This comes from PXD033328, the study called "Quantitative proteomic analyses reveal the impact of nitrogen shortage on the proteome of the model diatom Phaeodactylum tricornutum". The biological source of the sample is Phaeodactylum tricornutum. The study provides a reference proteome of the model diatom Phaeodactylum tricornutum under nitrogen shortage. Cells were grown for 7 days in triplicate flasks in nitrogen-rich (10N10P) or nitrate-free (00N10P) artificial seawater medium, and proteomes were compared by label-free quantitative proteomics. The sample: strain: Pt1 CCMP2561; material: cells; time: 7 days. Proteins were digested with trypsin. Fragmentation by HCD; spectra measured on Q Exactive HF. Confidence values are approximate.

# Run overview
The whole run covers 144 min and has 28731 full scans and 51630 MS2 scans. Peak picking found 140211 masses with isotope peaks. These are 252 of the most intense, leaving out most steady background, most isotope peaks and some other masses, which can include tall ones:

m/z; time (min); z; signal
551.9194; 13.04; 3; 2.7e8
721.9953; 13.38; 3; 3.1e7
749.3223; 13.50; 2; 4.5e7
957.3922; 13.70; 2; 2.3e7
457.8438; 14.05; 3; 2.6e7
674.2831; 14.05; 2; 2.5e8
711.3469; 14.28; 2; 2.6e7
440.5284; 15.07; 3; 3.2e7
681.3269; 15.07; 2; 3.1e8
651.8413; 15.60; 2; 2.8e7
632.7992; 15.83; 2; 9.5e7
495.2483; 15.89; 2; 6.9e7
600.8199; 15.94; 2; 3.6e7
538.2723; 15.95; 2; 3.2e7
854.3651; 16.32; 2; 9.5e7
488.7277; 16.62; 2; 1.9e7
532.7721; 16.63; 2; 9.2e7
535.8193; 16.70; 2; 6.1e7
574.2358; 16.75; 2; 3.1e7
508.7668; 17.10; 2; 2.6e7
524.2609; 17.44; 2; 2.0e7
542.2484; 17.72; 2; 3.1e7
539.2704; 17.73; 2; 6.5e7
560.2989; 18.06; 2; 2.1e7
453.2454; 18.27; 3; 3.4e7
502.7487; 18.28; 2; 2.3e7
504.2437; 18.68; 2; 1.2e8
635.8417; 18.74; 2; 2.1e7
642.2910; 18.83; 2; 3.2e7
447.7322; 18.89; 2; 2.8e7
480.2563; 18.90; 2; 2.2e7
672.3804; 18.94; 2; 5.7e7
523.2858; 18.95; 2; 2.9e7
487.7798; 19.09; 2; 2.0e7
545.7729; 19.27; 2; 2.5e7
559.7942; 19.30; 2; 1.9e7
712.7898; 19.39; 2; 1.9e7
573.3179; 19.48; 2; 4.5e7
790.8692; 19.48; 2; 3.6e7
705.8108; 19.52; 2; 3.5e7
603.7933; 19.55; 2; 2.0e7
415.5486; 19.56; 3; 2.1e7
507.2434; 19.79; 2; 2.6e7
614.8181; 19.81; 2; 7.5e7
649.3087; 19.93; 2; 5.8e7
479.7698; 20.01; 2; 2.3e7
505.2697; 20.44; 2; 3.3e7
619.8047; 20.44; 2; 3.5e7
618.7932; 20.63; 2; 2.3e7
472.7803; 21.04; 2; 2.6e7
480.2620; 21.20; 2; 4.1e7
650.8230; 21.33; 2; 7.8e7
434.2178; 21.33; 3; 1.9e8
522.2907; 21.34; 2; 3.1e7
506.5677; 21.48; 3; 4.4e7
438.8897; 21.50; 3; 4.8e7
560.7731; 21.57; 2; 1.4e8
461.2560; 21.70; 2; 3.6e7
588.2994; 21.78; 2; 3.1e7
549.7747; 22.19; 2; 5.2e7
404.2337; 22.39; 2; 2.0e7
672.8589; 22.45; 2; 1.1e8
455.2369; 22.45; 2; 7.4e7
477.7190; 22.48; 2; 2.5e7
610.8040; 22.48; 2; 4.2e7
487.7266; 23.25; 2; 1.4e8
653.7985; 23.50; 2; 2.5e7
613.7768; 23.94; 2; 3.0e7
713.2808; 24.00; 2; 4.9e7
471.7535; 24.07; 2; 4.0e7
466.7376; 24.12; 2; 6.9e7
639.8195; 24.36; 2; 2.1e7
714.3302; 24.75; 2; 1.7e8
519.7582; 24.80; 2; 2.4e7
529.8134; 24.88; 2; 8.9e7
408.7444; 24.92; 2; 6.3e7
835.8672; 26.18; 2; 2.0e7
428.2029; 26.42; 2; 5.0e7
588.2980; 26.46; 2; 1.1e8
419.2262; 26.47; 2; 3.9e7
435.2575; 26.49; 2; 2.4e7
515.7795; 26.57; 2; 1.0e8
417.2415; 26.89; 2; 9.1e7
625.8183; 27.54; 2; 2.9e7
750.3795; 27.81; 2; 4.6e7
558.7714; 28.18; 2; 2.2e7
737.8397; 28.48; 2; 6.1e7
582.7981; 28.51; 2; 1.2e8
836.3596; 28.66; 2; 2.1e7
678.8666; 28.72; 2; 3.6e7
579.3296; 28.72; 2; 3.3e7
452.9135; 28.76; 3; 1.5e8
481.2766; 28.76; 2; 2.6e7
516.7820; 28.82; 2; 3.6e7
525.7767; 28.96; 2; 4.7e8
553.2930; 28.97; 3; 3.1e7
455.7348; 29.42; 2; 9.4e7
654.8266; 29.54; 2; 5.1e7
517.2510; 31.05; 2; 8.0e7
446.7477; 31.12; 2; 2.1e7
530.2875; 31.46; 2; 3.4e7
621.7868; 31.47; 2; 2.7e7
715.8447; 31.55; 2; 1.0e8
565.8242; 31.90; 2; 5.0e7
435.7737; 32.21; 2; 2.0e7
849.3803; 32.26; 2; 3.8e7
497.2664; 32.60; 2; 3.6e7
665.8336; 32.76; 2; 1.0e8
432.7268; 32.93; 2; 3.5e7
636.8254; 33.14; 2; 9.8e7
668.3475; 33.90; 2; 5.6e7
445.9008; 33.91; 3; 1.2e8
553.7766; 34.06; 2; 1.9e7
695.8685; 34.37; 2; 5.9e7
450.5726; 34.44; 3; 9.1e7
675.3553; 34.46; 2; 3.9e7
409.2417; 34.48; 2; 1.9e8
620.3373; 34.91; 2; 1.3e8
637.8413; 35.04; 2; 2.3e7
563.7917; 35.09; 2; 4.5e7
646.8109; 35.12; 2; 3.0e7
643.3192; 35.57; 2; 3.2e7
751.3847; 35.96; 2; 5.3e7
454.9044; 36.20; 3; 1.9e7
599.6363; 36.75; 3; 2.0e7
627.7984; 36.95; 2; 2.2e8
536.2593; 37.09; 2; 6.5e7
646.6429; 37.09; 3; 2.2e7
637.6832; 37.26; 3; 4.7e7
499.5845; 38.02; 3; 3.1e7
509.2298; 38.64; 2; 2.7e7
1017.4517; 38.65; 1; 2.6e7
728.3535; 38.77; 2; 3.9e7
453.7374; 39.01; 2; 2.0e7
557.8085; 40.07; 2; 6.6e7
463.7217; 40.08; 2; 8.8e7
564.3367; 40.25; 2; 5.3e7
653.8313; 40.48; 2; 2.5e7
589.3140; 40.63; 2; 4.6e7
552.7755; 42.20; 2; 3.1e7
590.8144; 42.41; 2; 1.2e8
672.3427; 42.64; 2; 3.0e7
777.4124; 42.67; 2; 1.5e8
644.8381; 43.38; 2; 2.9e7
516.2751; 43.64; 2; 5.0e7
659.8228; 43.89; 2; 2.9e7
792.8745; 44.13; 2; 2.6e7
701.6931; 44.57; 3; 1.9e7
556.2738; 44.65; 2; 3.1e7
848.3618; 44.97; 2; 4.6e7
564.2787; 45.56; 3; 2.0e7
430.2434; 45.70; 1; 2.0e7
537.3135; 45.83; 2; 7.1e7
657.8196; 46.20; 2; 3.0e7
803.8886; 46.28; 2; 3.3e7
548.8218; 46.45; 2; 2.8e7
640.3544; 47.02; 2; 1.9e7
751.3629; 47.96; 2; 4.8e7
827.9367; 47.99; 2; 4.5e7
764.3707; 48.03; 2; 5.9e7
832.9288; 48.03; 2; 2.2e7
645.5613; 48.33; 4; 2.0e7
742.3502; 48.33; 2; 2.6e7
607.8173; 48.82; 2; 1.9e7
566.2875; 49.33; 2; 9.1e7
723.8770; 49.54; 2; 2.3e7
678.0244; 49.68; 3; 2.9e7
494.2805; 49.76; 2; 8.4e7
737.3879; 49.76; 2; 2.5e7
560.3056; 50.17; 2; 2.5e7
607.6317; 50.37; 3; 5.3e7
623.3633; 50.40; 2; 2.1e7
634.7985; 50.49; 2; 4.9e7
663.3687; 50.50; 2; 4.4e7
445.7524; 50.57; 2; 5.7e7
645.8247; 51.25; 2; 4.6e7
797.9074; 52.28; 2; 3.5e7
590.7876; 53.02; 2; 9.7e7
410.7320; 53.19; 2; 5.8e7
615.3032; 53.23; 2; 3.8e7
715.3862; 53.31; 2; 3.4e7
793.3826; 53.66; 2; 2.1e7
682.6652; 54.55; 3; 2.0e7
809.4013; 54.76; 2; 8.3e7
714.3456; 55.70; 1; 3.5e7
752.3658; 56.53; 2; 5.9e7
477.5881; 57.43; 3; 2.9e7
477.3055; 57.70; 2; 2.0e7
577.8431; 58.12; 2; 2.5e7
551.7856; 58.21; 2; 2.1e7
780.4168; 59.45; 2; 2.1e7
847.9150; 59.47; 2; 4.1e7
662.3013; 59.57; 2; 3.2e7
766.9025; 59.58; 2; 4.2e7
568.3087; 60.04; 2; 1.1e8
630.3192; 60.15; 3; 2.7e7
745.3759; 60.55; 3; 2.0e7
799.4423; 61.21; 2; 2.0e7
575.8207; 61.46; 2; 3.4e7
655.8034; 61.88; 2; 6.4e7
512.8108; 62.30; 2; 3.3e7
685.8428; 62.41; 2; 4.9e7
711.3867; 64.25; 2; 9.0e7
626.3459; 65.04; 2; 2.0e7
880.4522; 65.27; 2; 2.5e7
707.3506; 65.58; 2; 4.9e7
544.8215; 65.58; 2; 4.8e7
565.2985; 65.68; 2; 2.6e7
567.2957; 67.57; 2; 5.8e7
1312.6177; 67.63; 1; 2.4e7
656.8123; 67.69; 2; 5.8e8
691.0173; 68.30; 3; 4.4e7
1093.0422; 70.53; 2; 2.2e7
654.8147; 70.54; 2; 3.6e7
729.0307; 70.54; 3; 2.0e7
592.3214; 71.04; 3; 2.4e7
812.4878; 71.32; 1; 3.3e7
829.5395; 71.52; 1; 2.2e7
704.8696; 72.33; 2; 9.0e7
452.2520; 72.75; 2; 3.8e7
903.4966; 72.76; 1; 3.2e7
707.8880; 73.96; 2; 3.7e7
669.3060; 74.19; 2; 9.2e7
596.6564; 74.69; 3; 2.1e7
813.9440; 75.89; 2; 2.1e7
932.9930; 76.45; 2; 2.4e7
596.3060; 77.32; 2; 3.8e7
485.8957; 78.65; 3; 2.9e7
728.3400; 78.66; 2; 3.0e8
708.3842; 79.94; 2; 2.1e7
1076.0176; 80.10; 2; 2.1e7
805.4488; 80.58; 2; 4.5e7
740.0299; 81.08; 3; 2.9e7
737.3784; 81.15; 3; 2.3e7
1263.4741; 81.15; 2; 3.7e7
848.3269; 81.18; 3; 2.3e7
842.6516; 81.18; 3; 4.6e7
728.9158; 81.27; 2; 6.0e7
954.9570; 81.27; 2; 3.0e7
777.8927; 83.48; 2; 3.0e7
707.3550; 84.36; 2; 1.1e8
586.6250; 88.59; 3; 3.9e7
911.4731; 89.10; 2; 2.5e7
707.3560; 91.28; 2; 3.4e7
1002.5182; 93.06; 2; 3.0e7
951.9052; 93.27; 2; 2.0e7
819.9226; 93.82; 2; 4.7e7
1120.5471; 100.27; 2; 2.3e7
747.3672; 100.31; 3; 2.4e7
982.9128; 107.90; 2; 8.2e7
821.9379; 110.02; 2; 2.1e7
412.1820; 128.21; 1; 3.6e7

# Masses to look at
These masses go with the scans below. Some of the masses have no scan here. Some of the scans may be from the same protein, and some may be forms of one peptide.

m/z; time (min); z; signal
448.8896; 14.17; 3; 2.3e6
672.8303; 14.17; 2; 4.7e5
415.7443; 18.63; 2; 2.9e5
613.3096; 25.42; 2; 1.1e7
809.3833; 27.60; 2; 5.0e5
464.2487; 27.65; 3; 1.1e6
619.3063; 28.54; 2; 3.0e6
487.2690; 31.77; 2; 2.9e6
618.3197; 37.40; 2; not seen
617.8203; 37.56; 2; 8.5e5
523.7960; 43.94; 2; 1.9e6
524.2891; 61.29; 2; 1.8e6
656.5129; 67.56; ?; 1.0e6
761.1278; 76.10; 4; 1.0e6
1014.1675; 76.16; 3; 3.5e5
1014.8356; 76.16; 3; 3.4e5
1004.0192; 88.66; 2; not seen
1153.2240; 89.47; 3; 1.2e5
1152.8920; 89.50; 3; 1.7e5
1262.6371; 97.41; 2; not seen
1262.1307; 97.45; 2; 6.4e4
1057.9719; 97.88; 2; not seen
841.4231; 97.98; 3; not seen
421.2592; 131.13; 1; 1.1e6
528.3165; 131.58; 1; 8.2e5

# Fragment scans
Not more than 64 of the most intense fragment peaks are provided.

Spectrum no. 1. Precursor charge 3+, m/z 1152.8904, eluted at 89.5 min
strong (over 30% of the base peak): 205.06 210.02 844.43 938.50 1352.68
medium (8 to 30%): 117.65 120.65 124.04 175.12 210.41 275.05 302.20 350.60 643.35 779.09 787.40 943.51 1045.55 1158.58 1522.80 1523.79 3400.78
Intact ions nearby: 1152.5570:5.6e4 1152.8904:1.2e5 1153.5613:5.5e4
Suggested sequence: GM(ox)VTGDSIVIPEHQWDSLDSLNTVGGSPIGNSR at M+2
Match probability: 60%
From: Pyrophosphate--fructose 6-phosphate 1-phosphotransferase (PHATRDRAFT_55126, B7GCG9), if the peptide is right
Matched peaks: 175.12 -> y1, 205.06 -> b2, 643.35 -> y6, 787.40 -> y8, 844.43 -> y9, 1158.58 -> y12

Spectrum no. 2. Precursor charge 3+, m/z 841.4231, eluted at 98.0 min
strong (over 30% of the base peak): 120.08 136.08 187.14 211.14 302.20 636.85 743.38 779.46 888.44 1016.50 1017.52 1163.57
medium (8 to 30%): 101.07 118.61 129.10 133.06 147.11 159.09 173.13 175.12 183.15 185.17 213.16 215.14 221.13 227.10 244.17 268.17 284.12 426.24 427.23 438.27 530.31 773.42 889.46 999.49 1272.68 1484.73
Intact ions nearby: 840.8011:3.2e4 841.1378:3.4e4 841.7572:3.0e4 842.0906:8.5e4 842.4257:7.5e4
Suggested sequence: TIDNDVYPIVQTFGADTAAVQGAR
Match probability: 90%
From: Pyrophosphate--fructose 6-phosphate 1-phosphotransferase (PHATRDRAFT_55126, B7GCG9)
Matched peaks: 101.07 -> Q immonium, 120.08 -> F immonium, 136.08 -> Y immonium, 175.12 -> y1, 183.15 -> internal-PI-CO, 185.17 -> internal-IV-CO, 187.14 -> a2, 211.14 -> internal-PI, 213.16 -> internal-IV, 215.14 -> b2, 438.27 -> internal-PIVQ, 530.31 -> y5, 773.42 -> y8, 888.44 -> y9, 999.49 -> y11-NH3, 1016.50 -> y11, 1163.57 -> y12

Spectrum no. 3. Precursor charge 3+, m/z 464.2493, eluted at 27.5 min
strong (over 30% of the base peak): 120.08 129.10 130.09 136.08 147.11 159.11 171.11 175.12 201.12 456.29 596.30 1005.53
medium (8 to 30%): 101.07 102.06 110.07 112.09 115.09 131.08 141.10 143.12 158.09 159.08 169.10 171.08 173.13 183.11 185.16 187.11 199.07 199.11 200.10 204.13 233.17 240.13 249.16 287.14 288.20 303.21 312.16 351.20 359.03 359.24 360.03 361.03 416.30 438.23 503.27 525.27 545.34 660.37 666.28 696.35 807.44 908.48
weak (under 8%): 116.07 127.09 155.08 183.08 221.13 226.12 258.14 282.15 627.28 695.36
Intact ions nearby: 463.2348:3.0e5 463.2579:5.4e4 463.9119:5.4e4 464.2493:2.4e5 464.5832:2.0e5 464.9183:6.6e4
Suggested sequence: VSAQPTFDEIKR
Match probability: 99%
From: SAP domain-containing protein (PHATRDRAFT_48114, B7G614)
Matched peaks: 101.07 -> Q immonium, 102.06 -> E immonium, 112.09 -> R-NH3 immonium, 120.08 -> F immonium, 158.09 -> y1-NH3, 159.11 -> a2, 169.10 -> b2-H2O, 175.12 -> y1, 187.11 -> b2, 240.13 -> b3-H2O, 258.14 -> b3, 287.14 -> internal-SAQ, 303.21 -> y2, 416.30 -> y3, 503.27 -> y8^2, 545.34 -> y4, 660.37 -> y5, 807.44 -> y6, 908.48 -> y7, 1005.53 -> y8

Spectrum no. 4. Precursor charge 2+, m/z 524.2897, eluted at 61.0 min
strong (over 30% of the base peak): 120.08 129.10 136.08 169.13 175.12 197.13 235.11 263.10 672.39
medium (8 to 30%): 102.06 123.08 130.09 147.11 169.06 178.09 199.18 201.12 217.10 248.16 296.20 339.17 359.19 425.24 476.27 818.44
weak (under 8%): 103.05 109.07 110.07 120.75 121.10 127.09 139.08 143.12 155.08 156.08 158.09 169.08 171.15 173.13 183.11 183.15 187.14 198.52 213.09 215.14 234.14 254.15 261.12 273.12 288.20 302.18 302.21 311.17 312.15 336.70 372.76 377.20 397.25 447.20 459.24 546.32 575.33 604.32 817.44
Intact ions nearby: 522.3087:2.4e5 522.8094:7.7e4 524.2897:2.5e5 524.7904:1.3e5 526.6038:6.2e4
Suggested sequence: FDIPVVETK
Match probability: 99%
From: SAP domain-containing protein (PHATRDRAFT_48114, B7G614)
Matched peaks: 102.06 -> E immonium, 120.08 -> F immonium, 129.10 -> y1-H2O, 130.09 -> y1-NH3, 147.11 -> y1, 235.11 -> a2, 248.16 -> y2, 263.10 -> b2, 296.20 -> internal-PVV, 336.70 -> y6^2, 359.19 -> y3-H2O, 377.20 -> y3, 425.24 -> internal-DIPV, 459.24 -> y4-NH3, 476.27 -> y4, 575.33 -> y5, 672.39 -> y6

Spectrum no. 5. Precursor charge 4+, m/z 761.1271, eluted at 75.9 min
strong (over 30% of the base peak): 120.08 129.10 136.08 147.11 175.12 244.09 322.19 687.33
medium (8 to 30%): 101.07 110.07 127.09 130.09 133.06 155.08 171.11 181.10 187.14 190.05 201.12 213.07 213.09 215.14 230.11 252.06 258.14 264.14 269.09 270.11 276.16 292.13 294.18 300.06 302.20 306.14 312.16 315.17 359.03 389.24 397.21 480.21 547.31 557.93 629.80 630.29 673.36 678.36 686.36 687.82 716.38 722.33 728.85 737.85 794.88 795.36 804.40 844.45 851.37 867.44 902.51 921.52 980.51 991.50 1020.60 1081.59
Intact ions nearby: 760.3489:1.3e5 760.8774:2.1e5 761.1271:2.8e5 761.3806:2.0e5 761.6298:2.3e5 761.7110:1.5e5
Suggested sequence: DQVHVVHTIGGDDTNTQAATLSDYLLEK at M+1
Match probability: 90%
Other candidates: DQVHVVHTIGGDDTN(deam)TQAATLSDYLLEK, probability 5%
The extra dalton could be deamidation or an isotope peak.
From: Pyrophosphate--fructose 6-phosphate 1-phosphotransferase (PHATRDRAFT_55126, B7GCG9)
Matched peaks (best match): 101.07 -> Q immonium, 110.07 -> H immonium, 129.10 -> y1-H2O, 130.09 -> y1-NH3, 136.08 -> Y immonium, 147.11 -> y1, 171.11 -> internal-IG, 187.14 -> internal-TI-CO, 201.12 -> internal-LS, 215.14 -> internal-TI, 230.11 -> internal-TQ, 244.09 -> b2, 258.14 -> y2-H2O, 276.16 -> y2, 315.17 -> a3, 389.24 -> y3, 480.21 -> b4, 629.80 -> b12^2, 630.29 -> b18^3, 678.36 -> b6, 687.33 -> b13^2, 728.85 -> b14-H2O^2, 737.85 -> b14^2, 794.88 -> b15^2, 867.44 -> y7, 980.51 -> y8, 1081.59 -> y9

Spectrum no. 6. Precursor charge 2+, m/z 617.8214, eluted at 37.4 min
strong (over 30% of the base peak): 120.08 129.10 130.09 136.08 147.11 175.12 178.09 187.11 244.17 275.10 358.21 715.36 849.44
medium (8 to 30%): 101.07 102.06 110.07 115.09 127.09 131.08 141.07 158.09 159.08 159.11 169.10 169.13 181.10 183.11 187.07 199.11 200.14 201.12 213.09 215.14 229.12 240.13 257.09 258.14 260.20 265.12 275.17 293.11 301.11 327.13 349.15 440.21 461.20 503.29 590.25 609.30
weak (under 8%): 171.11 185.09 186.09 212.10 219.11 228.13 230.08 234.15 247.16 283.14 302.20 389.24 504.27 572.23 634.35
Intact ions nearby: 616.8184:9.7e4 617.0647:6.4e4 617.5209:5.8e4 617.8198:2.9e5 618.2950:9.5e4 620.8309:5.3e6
Compared with scan 3, this peptide measures about 156.10 Da lighter. Shared peaks include that scan's b2 and b3. Shifted by that mass: that scan's y2 to 147.11 (y1 here), y3 to 260.20 (y2 here), y4 to 389.24 (y3 here), y5 to 504.27 (y4 here), y8 to 849.44 (y7 here).
Suggested sequence: VSAQPTFDEIK
Match probability: 95%
From: SAP domain-containing protein (PHATRDRAFT_48114, B7G614)
Matched peaks: 101.07 -> Q immonium, 102.06 -> E immonium, 120.08 -> F immonium, 129.10 -> y1-H2O, 130.09 -> y1-NH3, 147.11 -> y1, 159.11 -> a2, 169.10 -> b2-H2O, 187.11 -> b2, 240.13 -> b3-H2O, 258.14 -> b3, 260.20 -> y2, 389.24 -> y3, 461.20 -> internal-PTFD, 504.27 -> y4, 590.25 -> internal-PTFDE, 609.30 -> prec-NH3^2, 849.44 -> y7

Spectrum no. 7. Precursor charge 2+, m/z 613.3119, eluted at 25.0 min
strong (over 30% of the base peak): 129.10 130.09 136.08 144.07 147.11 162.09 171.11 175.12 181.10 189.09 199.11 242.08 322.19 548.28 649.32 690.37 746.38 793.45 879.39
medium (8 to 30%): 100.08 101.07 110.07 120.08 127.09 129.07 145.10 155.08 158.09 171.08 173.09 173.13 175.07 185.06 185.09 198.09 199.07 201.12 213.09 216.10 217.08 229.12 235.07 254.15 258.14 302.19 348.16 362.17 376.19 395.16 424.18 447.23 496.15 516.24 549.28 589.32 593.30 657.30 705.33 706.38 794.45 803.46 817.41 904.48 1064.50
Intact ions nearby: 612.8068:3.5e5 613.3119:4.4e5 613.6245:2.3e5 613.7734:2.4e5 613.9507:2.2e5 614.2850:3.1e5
Suggested sequence: DSGYLTAATAQK
Match probability: 90%
From: Pyrophosphate--fructose 6-phosphate 1-phosphotransferase (PHATRDRAFT_55126, B7GCG9)
Matched peaks: 101.07 -> Q immonium, 129.10 -> y1-H2O, 130.09 -> y1-NH3, 136.08 -> Y immonium, 147.11 -> y1, 175.07 -> a2, 185.06 -> b2-H2O, 242.08 -> b3-H2O, 258.14 -> y2-NH3, 589.32 -> y6, 690.37 -> y7, 803.46 -> y8

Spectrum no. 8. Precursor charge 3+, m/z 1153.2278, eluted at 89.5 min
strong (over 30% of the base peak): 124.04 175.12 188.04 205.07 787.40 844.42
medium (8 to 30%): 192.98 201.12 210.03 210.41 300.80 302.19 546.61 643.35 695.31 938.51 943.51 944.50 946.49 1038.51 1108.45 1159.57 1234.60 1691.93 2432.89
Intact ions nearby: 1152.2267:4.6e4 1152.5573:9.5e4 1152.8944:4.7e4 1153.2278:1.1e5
Suggested sequence: GM(ox)VTGDSIVIPEHQWDSLDSLNTVGGSPIGNSR at M+3
Match probability: 35%
Other candidates: GM(ox)VTGDSIVIPEHQWDSLDSLN(deam)TVGGSPIGNSR at M+2, probability 25%
The extra dalton could be deamidation or an isotope peak.
From: Pyrophosphate--fructose 6-phosphate 1-phosphotransferase (PHATRDRAFT_55126, B7GCG9), if the peptide is right
Matched peaks (best match): 175.12 -> y1, 205.07 -> b2, 643.35 -> y6, 787.40 -> y8, 844.42 -> y9, 943.51 -> y10

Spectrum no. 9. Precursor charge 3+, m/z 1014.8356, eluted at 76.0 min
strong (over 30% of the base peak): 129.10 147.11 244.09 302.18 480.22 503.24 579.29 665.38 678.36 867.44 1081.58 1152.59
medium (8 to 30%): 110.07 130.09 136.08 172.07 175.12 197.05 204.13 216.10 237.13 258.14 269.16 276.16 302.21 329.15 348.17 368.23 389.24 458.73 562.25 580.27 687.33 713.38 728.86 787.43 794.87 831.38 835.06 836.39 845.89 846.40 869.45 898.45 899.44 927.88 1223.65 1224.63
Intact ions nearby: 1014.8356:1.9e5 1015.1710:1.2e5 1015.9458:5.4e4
Suggested sequence: DQVHVVHTIGGDDTNTQAATLSDYLLEK at M+2
Match probability: 95%
From: Pyrophosphate--fructose 6-phosphate 1-phosphotransferase (PHATRDRAFT_55126, B7GCG9)
Matched peaks: 110.07 -> H immonium, 129.10 -> y1-H2O, 130.09 -> y1-NH3, 136.08 -> Y immonium, 147.11 -> y1, 216.10 -> a2, 244.09 -> b2, 258.14 -> y2-H2O, 276.16 -> y2, 389.24 -> y3, 458.73 -> b8^2, 480.22 -> b4, 562.25 -> b5-NH3, 579.29 -> b5, 665.38 -> y5, 678.36 -> b6, 687.33 -> b13^2, 794.87 -> b15^2, 836.39 -> b16-H2O^2, 867.44 -> y7, 898.45 -> b8-H2O, 899.44 -> b8-NH3, 1081.58 -> y9, 1152.59 -> y10, 1223.65 -> y11

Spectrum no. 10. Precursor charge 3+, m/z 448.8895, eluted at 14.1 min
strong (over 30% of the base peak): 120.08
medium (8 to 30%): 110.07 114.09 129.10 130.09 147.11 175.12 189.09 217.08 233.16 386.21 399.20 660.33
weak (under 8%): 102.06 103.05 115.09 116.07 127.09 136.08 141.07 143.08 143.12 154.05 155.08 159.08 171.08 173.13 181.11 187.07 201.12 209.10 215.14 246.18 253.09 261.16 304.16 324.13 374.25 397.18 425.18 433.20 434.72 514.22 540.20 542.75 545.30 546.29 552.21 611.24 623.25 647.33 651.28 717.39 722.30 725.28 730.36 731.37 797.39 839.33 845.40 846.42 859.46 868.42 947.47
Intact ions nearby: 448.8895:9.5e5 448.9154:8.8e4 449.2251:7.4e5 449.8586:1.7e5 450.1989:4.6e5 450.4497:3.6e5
Suggested sequence: FISEAHDANNVK
Match probability: 99%
From: SAP domain-containing protein (PHATRDRAFT_48114, B7G614)
Matched peaks: 102.06 -> E immonium, 110.07 -> H immonium, 120.08 -> F immonium, 129.10 -> y1-H2O, 130.09 -> y1-NH3, 147.11 -> y1, 159.08 -> internal-DA-CO, 173.13 -> internal-IS-CO, 181.11 -> internal-AH-CO, 187.07 -> internal-DA, 189.09 -> internal-SE-CO, 201.12 -> internal-IS, 209.10 -> internal-AH, 217.08 -> internal-SE, 233.16 -> a2, 246.18 -> y2, 253.09 -> internal-HD, 261.16 -> b2, 324.13 -> internal-AHD, 399.20 -> y7^2, 425.18 -> internal-SEAH, 434.72 -> y8^2, 542.75 -> y10^2, 545.30 -> y5, 660.33 -> y6, 797.39 -> y7, 868.42 -> y8

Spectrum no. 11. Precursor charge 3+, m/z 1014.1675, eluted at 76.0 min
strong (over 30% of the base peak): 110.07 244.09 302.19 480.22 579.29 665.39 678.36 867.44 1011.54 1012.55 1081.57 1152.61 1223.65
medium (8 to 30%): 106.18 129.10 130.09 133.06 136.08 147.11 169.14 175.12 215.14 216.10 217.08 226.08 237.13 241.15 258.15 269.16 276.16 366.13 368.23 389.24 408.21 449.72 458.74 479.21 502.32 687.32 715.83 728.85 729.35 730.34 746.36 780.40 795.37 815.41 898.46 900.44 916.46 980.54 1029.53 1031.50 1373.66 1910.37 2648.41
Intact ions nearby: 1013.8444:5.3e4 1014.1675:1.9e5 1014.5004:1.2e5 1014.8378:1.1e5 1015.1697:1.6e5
Suggested sequence: DQVHVVHTIGGDDTNTQAATLSDYLLEK
Match probability: 99%
From: Pyrophosphate--fructose 6-phosphate 1-phosphotransferase (PHATRDRAFT_55126, B7GCG9)
Matched peaks: 110.07 -> H immonium, 129.10 -> y1-H2O, 130.09 -> y1-NH3, 136.08 -> Y immonium, 147.11 -> y1, 215.14 -> internal-TI, 216.10 -> a2, 217.08 -> internal-DT, 226.08 -> b2-H2O, 237.13 -> internal-VH, 244.09 -> b2, 258.15 -> y2-H2O, 276.16 -> y2, 366.13 -> internal-SDY, 389.24 -> y3, 408.21 -> b7^2, 449.72 -> b8-H2O^2, 458.74 -> b8^2, 480.22 -> b4, 502.32 -> y4, 579.29 -> b5, 665.39 -> y5, 678.36 -> b6, 687.32 -> b13^2, 728.85 -> b14-H2O^2, 729.35 -> b14-H2O^2 M+1, 780.40 -> y6, 815.41 -> b7, 867.44 -> y7, 898.46 -> b8-H2O, 916.46 -> b8, 980.54 -> y8, 1011.54 -> b9-H2O, 1012.55 -> b9-H2O M+1, 1029.53 -> b9, 1081.57 -> y9, 1152.61 -> y10, 1223.65 -> y11, 1373.66 -> b13

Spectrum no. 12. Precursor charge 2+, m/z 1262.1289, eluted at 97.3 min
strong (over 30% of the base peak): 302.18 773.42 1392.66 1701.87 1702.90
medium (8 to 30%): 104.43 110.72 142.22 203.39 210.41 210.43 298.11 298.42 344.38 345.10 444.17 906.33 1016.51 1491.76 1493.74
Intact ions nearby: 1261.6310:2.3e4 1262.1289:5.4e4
Suggested sequence: TIDNDVYPIVQTFGADTAAVQGAR at M+1
Match probability: 55%
From: Pyrophosphate--fructose 6-phosphate 1-phosphotransferase (PHATRDRAFT_55126, B7GCG9), if the peptide is right
Matched peaks: 345.10 -> internal-DND, 444.17 -> internal-DNDV, 773.42 -> y8, 1016.51 -> y11, 1392.66 -> y14, 1491.76 -> y15, 1701.87 -> y17

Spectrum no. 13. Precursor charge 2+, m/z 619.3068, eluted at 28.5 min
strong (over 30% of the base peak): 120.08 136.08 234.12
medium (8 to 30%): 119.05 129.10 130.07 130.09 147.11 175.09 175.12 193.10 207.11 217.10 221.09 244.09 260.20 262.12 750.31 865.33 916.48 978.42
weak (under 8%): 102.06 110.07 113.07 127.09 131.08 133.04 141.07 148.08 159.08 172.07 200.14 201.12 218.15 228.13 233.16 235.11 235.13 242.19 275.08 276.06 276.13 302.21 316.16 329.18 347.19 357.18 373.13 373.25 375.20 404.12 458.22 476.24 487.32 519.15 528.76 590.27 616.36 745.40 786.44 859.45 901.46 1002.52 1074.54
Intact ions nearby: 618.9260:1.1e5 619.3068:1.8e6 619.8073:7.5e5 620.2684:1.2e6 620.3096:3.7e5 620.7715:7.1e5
Suggested sequence: YGTGNEENILK
Match probability: 99%
From: SAP domain-containing protein (PHATRDRAFT_48114, B7G614)
Matched peaks: 102.06 -> E immonium, 129.10 -> y1-H2O, 130.09 -> y1-NH3, 131.08 -> internal-GT-CO, 136.08 -> Y immonium, 141.07 -> internal-GT-H2O, 147.11 -> y1, 159.08 -> internal-GT, 193.10 -> a2, 200.14 -> internal-NI-CO, 221.09 -> b2, 228.13 -> internal-NI, 242.19 -> y2-H2O, 244.09 -> internal-NE, 260.20 -> y2, 357.18 -> internal-ENI, 373.13 -> internal-NEE, 487.32 -> y4, 528.76 -> y10-H2O^2, 616.36 -> y5, 745.40 -> y6, 859.45 -> y7, 865.33 -> b8, 916.48 -> y8, 978.42 -> b9, 1074.54 -> y10

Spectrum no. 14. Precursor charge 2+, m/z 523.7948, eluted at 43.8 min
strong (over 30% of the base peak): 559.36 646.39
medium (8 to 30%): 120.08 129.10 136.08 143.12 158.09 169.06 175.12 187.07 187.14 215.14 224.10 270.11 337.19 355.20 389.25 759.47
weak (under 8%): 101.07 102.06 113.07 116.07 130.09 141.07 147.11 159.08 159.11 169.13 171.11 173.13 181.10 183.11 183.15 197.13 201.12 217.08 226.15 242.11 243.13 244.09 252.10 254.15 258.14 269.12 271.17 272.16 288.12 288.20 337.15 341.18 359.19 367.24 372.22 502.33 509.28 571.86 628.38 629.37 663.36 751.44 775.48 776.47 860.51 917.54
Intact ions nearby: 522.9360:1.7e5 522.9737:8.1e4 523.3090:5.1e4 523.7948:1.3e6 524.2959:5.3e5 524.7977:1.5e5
Suggested sequence: EGTISGLTLR
Match probability: 99%
From: Pyrophosphate--fructose 6-phosphate 1-phosphotransferase (PHATRDRAFT_55126, B7GCG9)
Matched peaks: 102.06 -> a1, 143.12 -> internal-GL-CO, 158.09 -> y1-NH3, 159.08 -> a2, 169.06 -> b2-H2O, 171.11 -> internal-GL, 173.13 -> internal-IS-CO, 175.12 -> y1, 183.11 -> internal-IS-H2O, 187.07 -> b2, 187.14 -> internal-TI-CO, 197.13 -> internal-TI-H2O, 201.12 -> internal-IS, 215.14 -> internal-TI, 254.15 -> internal-GTI-H2O, 258.14 -> internal-ISG, 270.11 -> b3-H2O, 271.17 -> y2-NH3, 272.16 -> internal-GTI, 288.12 -> b3, 288.20 -> y2, 359.19 -> internal-GTIS, 372.22 -> y3-NH3, 389.25 -> y3, 502.33 -> y4, 559.36 -> y5, 628.38 -> y6-H2O, 646.39 -> y6, 759.47 -> y7, 860.51 -> y8, 917.54 -> y9

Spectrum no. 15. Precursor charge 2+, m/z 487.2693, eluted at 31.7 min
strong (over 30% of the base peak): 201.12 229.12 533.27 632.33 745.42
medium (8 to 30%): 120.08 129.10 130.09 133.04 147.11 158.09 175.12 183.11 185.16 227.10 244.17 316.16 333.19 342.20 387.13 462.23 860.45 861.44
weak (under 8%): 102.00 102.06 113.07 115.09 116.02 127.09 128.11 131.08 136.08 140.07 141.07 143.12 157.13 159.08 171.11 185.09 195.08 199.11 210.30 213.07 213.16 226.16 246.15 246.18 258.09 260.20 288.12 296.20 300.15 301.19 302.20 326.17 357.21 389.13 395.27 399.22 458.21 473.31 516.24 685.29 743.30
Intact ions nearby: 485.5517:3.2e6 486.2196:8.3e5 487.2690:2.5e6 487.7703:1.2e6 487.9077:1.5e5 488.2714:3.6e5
Suggested sequence: LDLVAESAR
Match probability: 99%
From: Pyrophosphate--fructose 6-phosphate 1-phosphotransferase (PHATRDRAFT_55126, B7GCG9)
Matched peaks: 102.06 -> E immonium, 131.08 -> internal-SA-CO, 141.07 -> internal-SA-H2O, 143.12 -> internal-VA-CO, 158.09 -> y1-NH3, 159.08 -> internal-SA, 171.11 -> internal-VA, 175.12 -> y1, 185.16 -> internal-LV-CO, 201.12 -> a2, 213.16 -> internal-LV, 229.12 -> b2, 246.15 -> y2, 288.12 -> internal-AES, 300.15 -> internal-VAE, 316.16 -> y3-NH3, 333.19 -> y3, 342.20 -> b3, 399.22 -> internal-DLVA, 462.23 -> y4, 516.24 -> y5-NH3, 533.27 -> y5, 632.33 -> y6, 745.42 -> y7, 860.45 -> y8

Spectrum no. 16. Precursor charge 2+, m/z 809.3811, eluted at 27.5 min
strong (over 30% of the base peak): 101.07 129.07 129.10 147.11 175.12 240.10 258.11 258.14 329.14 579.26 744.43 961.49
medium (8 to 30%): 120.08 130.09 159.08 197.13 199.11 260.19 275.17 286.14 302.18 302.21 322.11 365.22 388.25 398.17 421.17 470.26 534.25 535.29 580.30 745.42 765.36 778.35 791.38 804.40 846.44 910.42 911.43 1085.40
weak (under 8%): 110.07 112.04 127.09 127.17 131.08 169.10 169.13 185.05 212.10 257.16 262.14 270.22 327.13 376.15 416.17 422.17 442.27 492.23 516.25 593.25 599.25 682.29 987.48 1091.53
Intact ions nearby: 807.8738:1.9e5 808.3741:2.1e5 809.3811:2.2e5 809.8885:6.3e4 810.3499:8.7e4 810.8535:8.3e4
Suggested sequence: DGLQNEPVSVSTEDK
Match probability: 90%
From: hydroxymethylglutaryl-CoA lyase (HCL1, B7G2V2)
Matched peaks: 101.07 -> Q immonium, 129.10 -> y1-H2O, 130.09 -> y1-NH3, 147.11 -> y1, 258.14 -> a3, 262.14 -> y2, 286.14 -> b3, 470.26 -> internal-PVSVS, 492.23 -> y4, 579.26 -> y5, 765.36 -> y7, 961.49 -> y9

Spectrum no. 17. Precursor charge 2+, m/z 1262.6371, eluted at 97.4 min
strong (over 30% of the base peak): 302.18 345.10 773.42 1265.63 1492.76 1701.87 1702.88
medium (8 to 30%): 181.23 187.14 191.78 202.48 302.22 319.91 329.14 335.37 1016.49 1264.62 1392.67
Suggested sequence: TIDNDVYPIVQTFGADTAAVQGAR at M+2
Match probability: 60%
From: Pyrophosphate--fructose 6-phosphate 1-phosphotransferase (PHATRDRAFT_55126, B7GCG9), if the peptide is right
Matched peaks: 187.14 -> a2, 329.14 -> internal-NDV, 773.42 -> y8, 1016.49 -> y11, 1264.62 -> y13, 1265.63 -> y13 M+1, 1392.67 -> y14, 1701.87 -> y17, 1702.88 -> y17 M+1

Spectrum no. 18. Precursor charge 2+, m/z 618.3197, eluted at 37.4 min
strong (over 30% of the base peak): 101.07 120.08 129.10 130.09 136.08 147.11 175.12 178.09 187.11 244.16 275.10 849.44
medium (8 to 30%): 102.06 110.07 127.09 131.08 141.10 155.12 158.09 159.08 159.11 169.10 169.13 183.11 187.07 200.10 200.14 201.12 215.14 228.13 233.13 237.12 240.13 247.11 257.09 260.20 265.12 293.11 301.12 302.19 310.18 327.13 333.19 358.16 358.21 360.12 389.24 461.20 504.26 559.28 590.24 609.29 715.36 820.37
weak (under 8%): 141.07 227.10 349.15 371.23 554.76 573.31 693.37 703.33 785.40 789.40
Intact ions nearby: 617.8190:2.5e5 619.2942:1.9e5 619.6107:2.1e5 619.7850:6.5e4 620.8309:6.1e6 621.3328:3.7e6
Suggested sequence: VSAQPTFDEIK at M+1
Match probability: 99%
From: SAP domain-containing protein (PHATRDRAFT_48114, B7G614)
Matched peaks: 101.07 -> Q immonium, 102.06 -> E immonium, 120.08 -> F immonium, 129.10 -> y1-H2O, 130.09 -> y1-NH3, 147.11 -> y1, 159.11 -> a2, 169.10 -> b2-H2O, 187.11 -> b2, 240.13 -> b3-H2O, 260.20 -> y2, 358.16 -> internal-DEI, 371.23 -> y3-H2O, 389.24 -> y3, 461.20 -> internal-PTFD, 504.26 -> y4, 559.28 -> y10-H2O^2, 590.24 -> internal-PTFDE, 703.33 -> internal-PTFDEI, 849.44 -> y7

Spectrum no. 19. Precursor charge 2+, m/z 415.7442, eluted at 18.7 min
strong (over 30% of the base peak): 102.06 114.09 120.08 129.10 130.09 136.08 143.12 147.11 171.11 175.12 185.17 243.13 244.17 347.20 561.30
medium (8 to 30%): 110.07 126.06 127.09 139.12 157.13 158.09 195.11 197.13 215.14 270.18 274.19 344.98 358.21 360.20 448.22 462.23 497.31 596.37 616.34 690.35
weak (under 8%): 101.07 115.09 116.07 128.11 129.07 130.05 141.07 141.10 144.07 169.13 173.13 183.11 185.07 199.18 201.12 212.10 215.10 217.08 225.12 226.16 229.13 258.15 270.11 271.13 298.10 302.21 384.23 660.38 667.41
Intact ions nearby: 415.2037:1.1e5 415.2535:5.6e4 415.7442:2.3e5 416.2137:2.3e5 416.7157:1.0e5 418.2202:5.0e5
Suggested sequence: VAVIGM(ox)PK
Match probability: 99%
From: Pyrophosphate--fructose 6-phosphate 1-phosphotransferase (PHATRDRAFT_55126, B7GCG9)
Matched peaks: 129.10 -> y1-H2O, 130.09 -> y1-NH3, 143.12 -> a2, 147.11 -> y1, 171.11 -> b2, 226.16 -> y2-H2O, 244.17 -> y2, 270.18 -> b3, 384.23 -> y4-CH4SO, 448.22 -> y4, 497.31 -> y5-CH4SO, 561.30 -> y5, 596.37 -> y6-CH4SO, 660.38 -> y6, 667.41 -> y7-CH4SO

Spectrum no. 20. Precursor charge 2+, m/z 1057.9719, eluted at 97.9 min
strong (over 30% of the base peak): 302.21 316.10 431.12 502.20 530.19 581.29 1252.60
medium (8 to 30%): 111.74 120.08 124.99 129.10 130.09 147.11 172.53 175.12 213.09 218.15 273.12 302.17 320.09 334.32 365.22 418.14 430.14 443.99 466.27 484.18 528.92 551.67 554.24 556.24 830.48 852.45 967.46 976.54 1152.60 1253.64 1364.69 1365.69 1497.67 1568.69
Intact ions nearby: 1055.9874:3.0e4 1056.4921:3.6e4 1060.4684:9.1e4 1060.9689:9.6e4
Suggested sequence: QGM(ox)DVAAC(cam)DALDSAIDTFAK
Match probability: 90%
From: Ubiquitin-like domain-containing protein (PTTT1_LOCUS20195, A0A8J9TBQ2)
Matched peaks: 120.08 -> F immonium, 129.10 -> y1-H2O, 130.09 -> y1-NH3, 147.11 -> y1, 218.15 -> y2, 316.10 -> b3-NH3, 320.09 -> internal-GM(ox)D, 365.22 -> y3, 418.14 -> internal-AAC(cam)D, 430.14 -> b4-H2O, 431.12 -> b4-NH3, 466.27 -> y4, 530.19 -> b5-NH3, 581.29 -> y5, 852.45 -> y8, 967.46 -> y9, 1497.67 -> y14

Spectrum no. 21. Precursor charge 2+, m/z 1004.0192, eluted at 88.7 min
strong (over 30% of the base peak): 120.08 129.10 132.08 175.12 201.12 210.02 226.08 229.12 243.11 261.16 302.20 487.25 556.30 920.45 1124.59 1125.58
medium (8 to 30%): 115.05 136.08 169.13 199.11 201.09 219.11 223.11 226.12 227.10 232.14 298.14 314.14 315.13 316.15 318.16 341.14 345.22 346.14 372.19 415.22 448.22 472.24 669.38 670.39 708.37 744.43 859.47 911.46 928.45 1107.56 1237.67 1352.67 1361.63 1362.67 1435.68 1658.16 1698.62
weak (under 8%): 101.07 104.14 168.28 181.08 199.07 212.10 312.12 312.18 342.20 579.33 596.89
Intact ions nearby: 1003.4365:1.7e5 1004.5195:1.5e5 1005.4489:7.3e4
Suggested sequence: DILNAQDLPVGSDLPFHR
Match probability: 99%
From: Pyrophosphate--fructose 6-phosphate 1-phosphotransferase (PHATRDRAFT_55126, B7GCG9)
Matched peaks: 101.07 -> Q immonium, 120.08 -> F immonium, 175.12 -> y1, 201.12 -> a2, 229.12 -> b2, 298.14 -> internal-SDL-H2O, 312.18 -> y2, 314.14 -> internal-NAQ, 315.13 -> internal-AQD, 316.15 -> internal-SDL, 342.20 -> b3, 556.30 -> y4, 669.38 -> y5, 928.45 -> y8, 1107.56 -> y10-NH3, 1124.59 -> y10, 1237.67 -> y11, 1352.67 -> y12

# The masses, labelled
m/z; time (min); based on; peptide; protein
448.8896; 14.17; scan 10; FISEAHDANNVK; SAP domain-containing protein (B7G614)
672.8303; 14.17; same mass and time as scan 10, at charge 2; FISEAHDANNVK; SAP domain-containing protein (B7G614)
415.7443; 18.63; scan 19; VAVIGM(ox)PK; Pyrophosphate--fructose 6-phosphate 1-phosphotransferase (B7GCG9)
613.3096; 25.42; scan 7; DSGYLTAATAQK; Pyrophosphate--fructose 6-phosphate 1-phosphotransferase (B7GCG9)
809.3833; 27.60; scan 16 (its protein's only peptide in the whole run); DGLQNEPVSVSTEDK; HCL1 (rests on one peptide)
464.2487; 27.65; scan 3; VSAQPTFDEIKR; SAP domain-containing protein (B7G614)
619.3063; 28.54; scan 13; YGTGNEENILK; SAP domain-containing protein (B7G614)
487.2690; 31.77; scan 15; LDLVAESAR; Pyrophosphate--fructose 6-phosphate 1-phosphotransferase (B7GCG9)
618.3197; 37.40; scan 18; VSAQPTFDEIK at M+1; SAP domain-containing protein (B7G614)
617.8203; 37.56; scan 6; VSAQPTFDEIK; SAP domain-containing protein (B7G614)
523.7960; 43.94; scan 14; EGTISGLTLR; Pyrophosphate--fructose 6-phosphate 1-phosphotransferase (B7GCG9)
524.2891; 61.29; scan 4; FDIPVVETK; SAP domain-containing protein (B7G614)
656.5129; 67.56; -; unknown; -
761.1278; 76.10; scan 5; DQVHVVHTIGGDDTNTQAATLSDYLLEK at M+1; Pyrophosphate--fructose 6-phosphate 1-phosphotransferase (B7GCG9)
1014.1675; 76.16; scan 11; DQVHVVHTIGGDDTNTQAATLSDYLLEK; Pyrophosphate--fructose 6-phosphate 1-phosphotransferase (B7GCG9)
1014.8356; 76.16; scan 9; DQVHVVHTIGGDDTNTQAATLSDYLLEK at M+2; Pyrophosphate--fructose 6-phosphate 1-phosphotransferase (B7GCG9)
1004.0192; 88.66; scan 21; DILNAQDLPVGSDLPFHR; Pyrophosphate--fructose 6-phosphate 1-phosphotransferase (B7GCG9)
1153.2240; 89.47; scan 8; GM(ox)VTGDSIVIPEHQWDSLDSLNTVGGSPIGNSR at M+3 (only a guess); Pyrophosphate--fructose 6-phosphate 1-phosphotransferase (B7GCG9), if the peptide is right
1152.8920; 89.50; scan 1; GM(ox)VTGDSIVIPEHQWDSLDSLNTVGGSPIGNSR at M+2 (uncertain); Pyrophosphate--fructose 6-phosphate 1-phosphotransferase (B7GCG9), if the peptide is right
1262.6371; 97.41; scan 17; TIDNDVYPIVQTFGADTAAVQGAR at M+2 (uncertain); Pyrophosphate--fructose 6-phosphate 1-phosphotransferase (B7GCG9), if the peptide is right
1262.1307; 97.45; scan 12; TIDNDVYPIVQTFGADTAAVQGAR at M+1 (uncertain); Pyrophosphate--fructose 6-phosphate 1-phosphotransferase (B7GCG9), if the peptide is right
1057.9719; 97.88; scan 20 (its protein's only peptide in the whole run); QGM(ox)DVAAC(cam)DALDSAIDTFAK; Ubiquitin-like domain-containing protein (A0A8J9TBQ2) (rests on one peptide)
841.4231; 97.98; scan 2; TIDNDVYPIVQTFGADTAAVQGAR; Pyrophosphate--fructose 6-phosphate 1-phosphotransferase (B7GCG9)
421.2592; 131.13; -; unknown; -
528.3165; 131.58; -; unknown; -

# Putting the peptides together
- Scans 2, 5, 7, 9, 11, 14, 15, 19 and 21: 7 peptides of Pyrophosphate--fructose 6-phosphate 1-phosphotransferase (PHATRDRAFT_55126, B7GCG9). These scans cover residues 44-53, 125-152, 157-188, 213-224, 227-244 and 260-268 of its 418 residues. Scans 1, 8, 12 and 17 may belong here too.
- Scans 3, 4, 6, 10, 13 and 18: 5 peptides of SAP domain-containing protein (PHATRDRAFT_48114, B7G614). These scans cover residues 102-125, 131-139 and 193-203 of its 213 residues.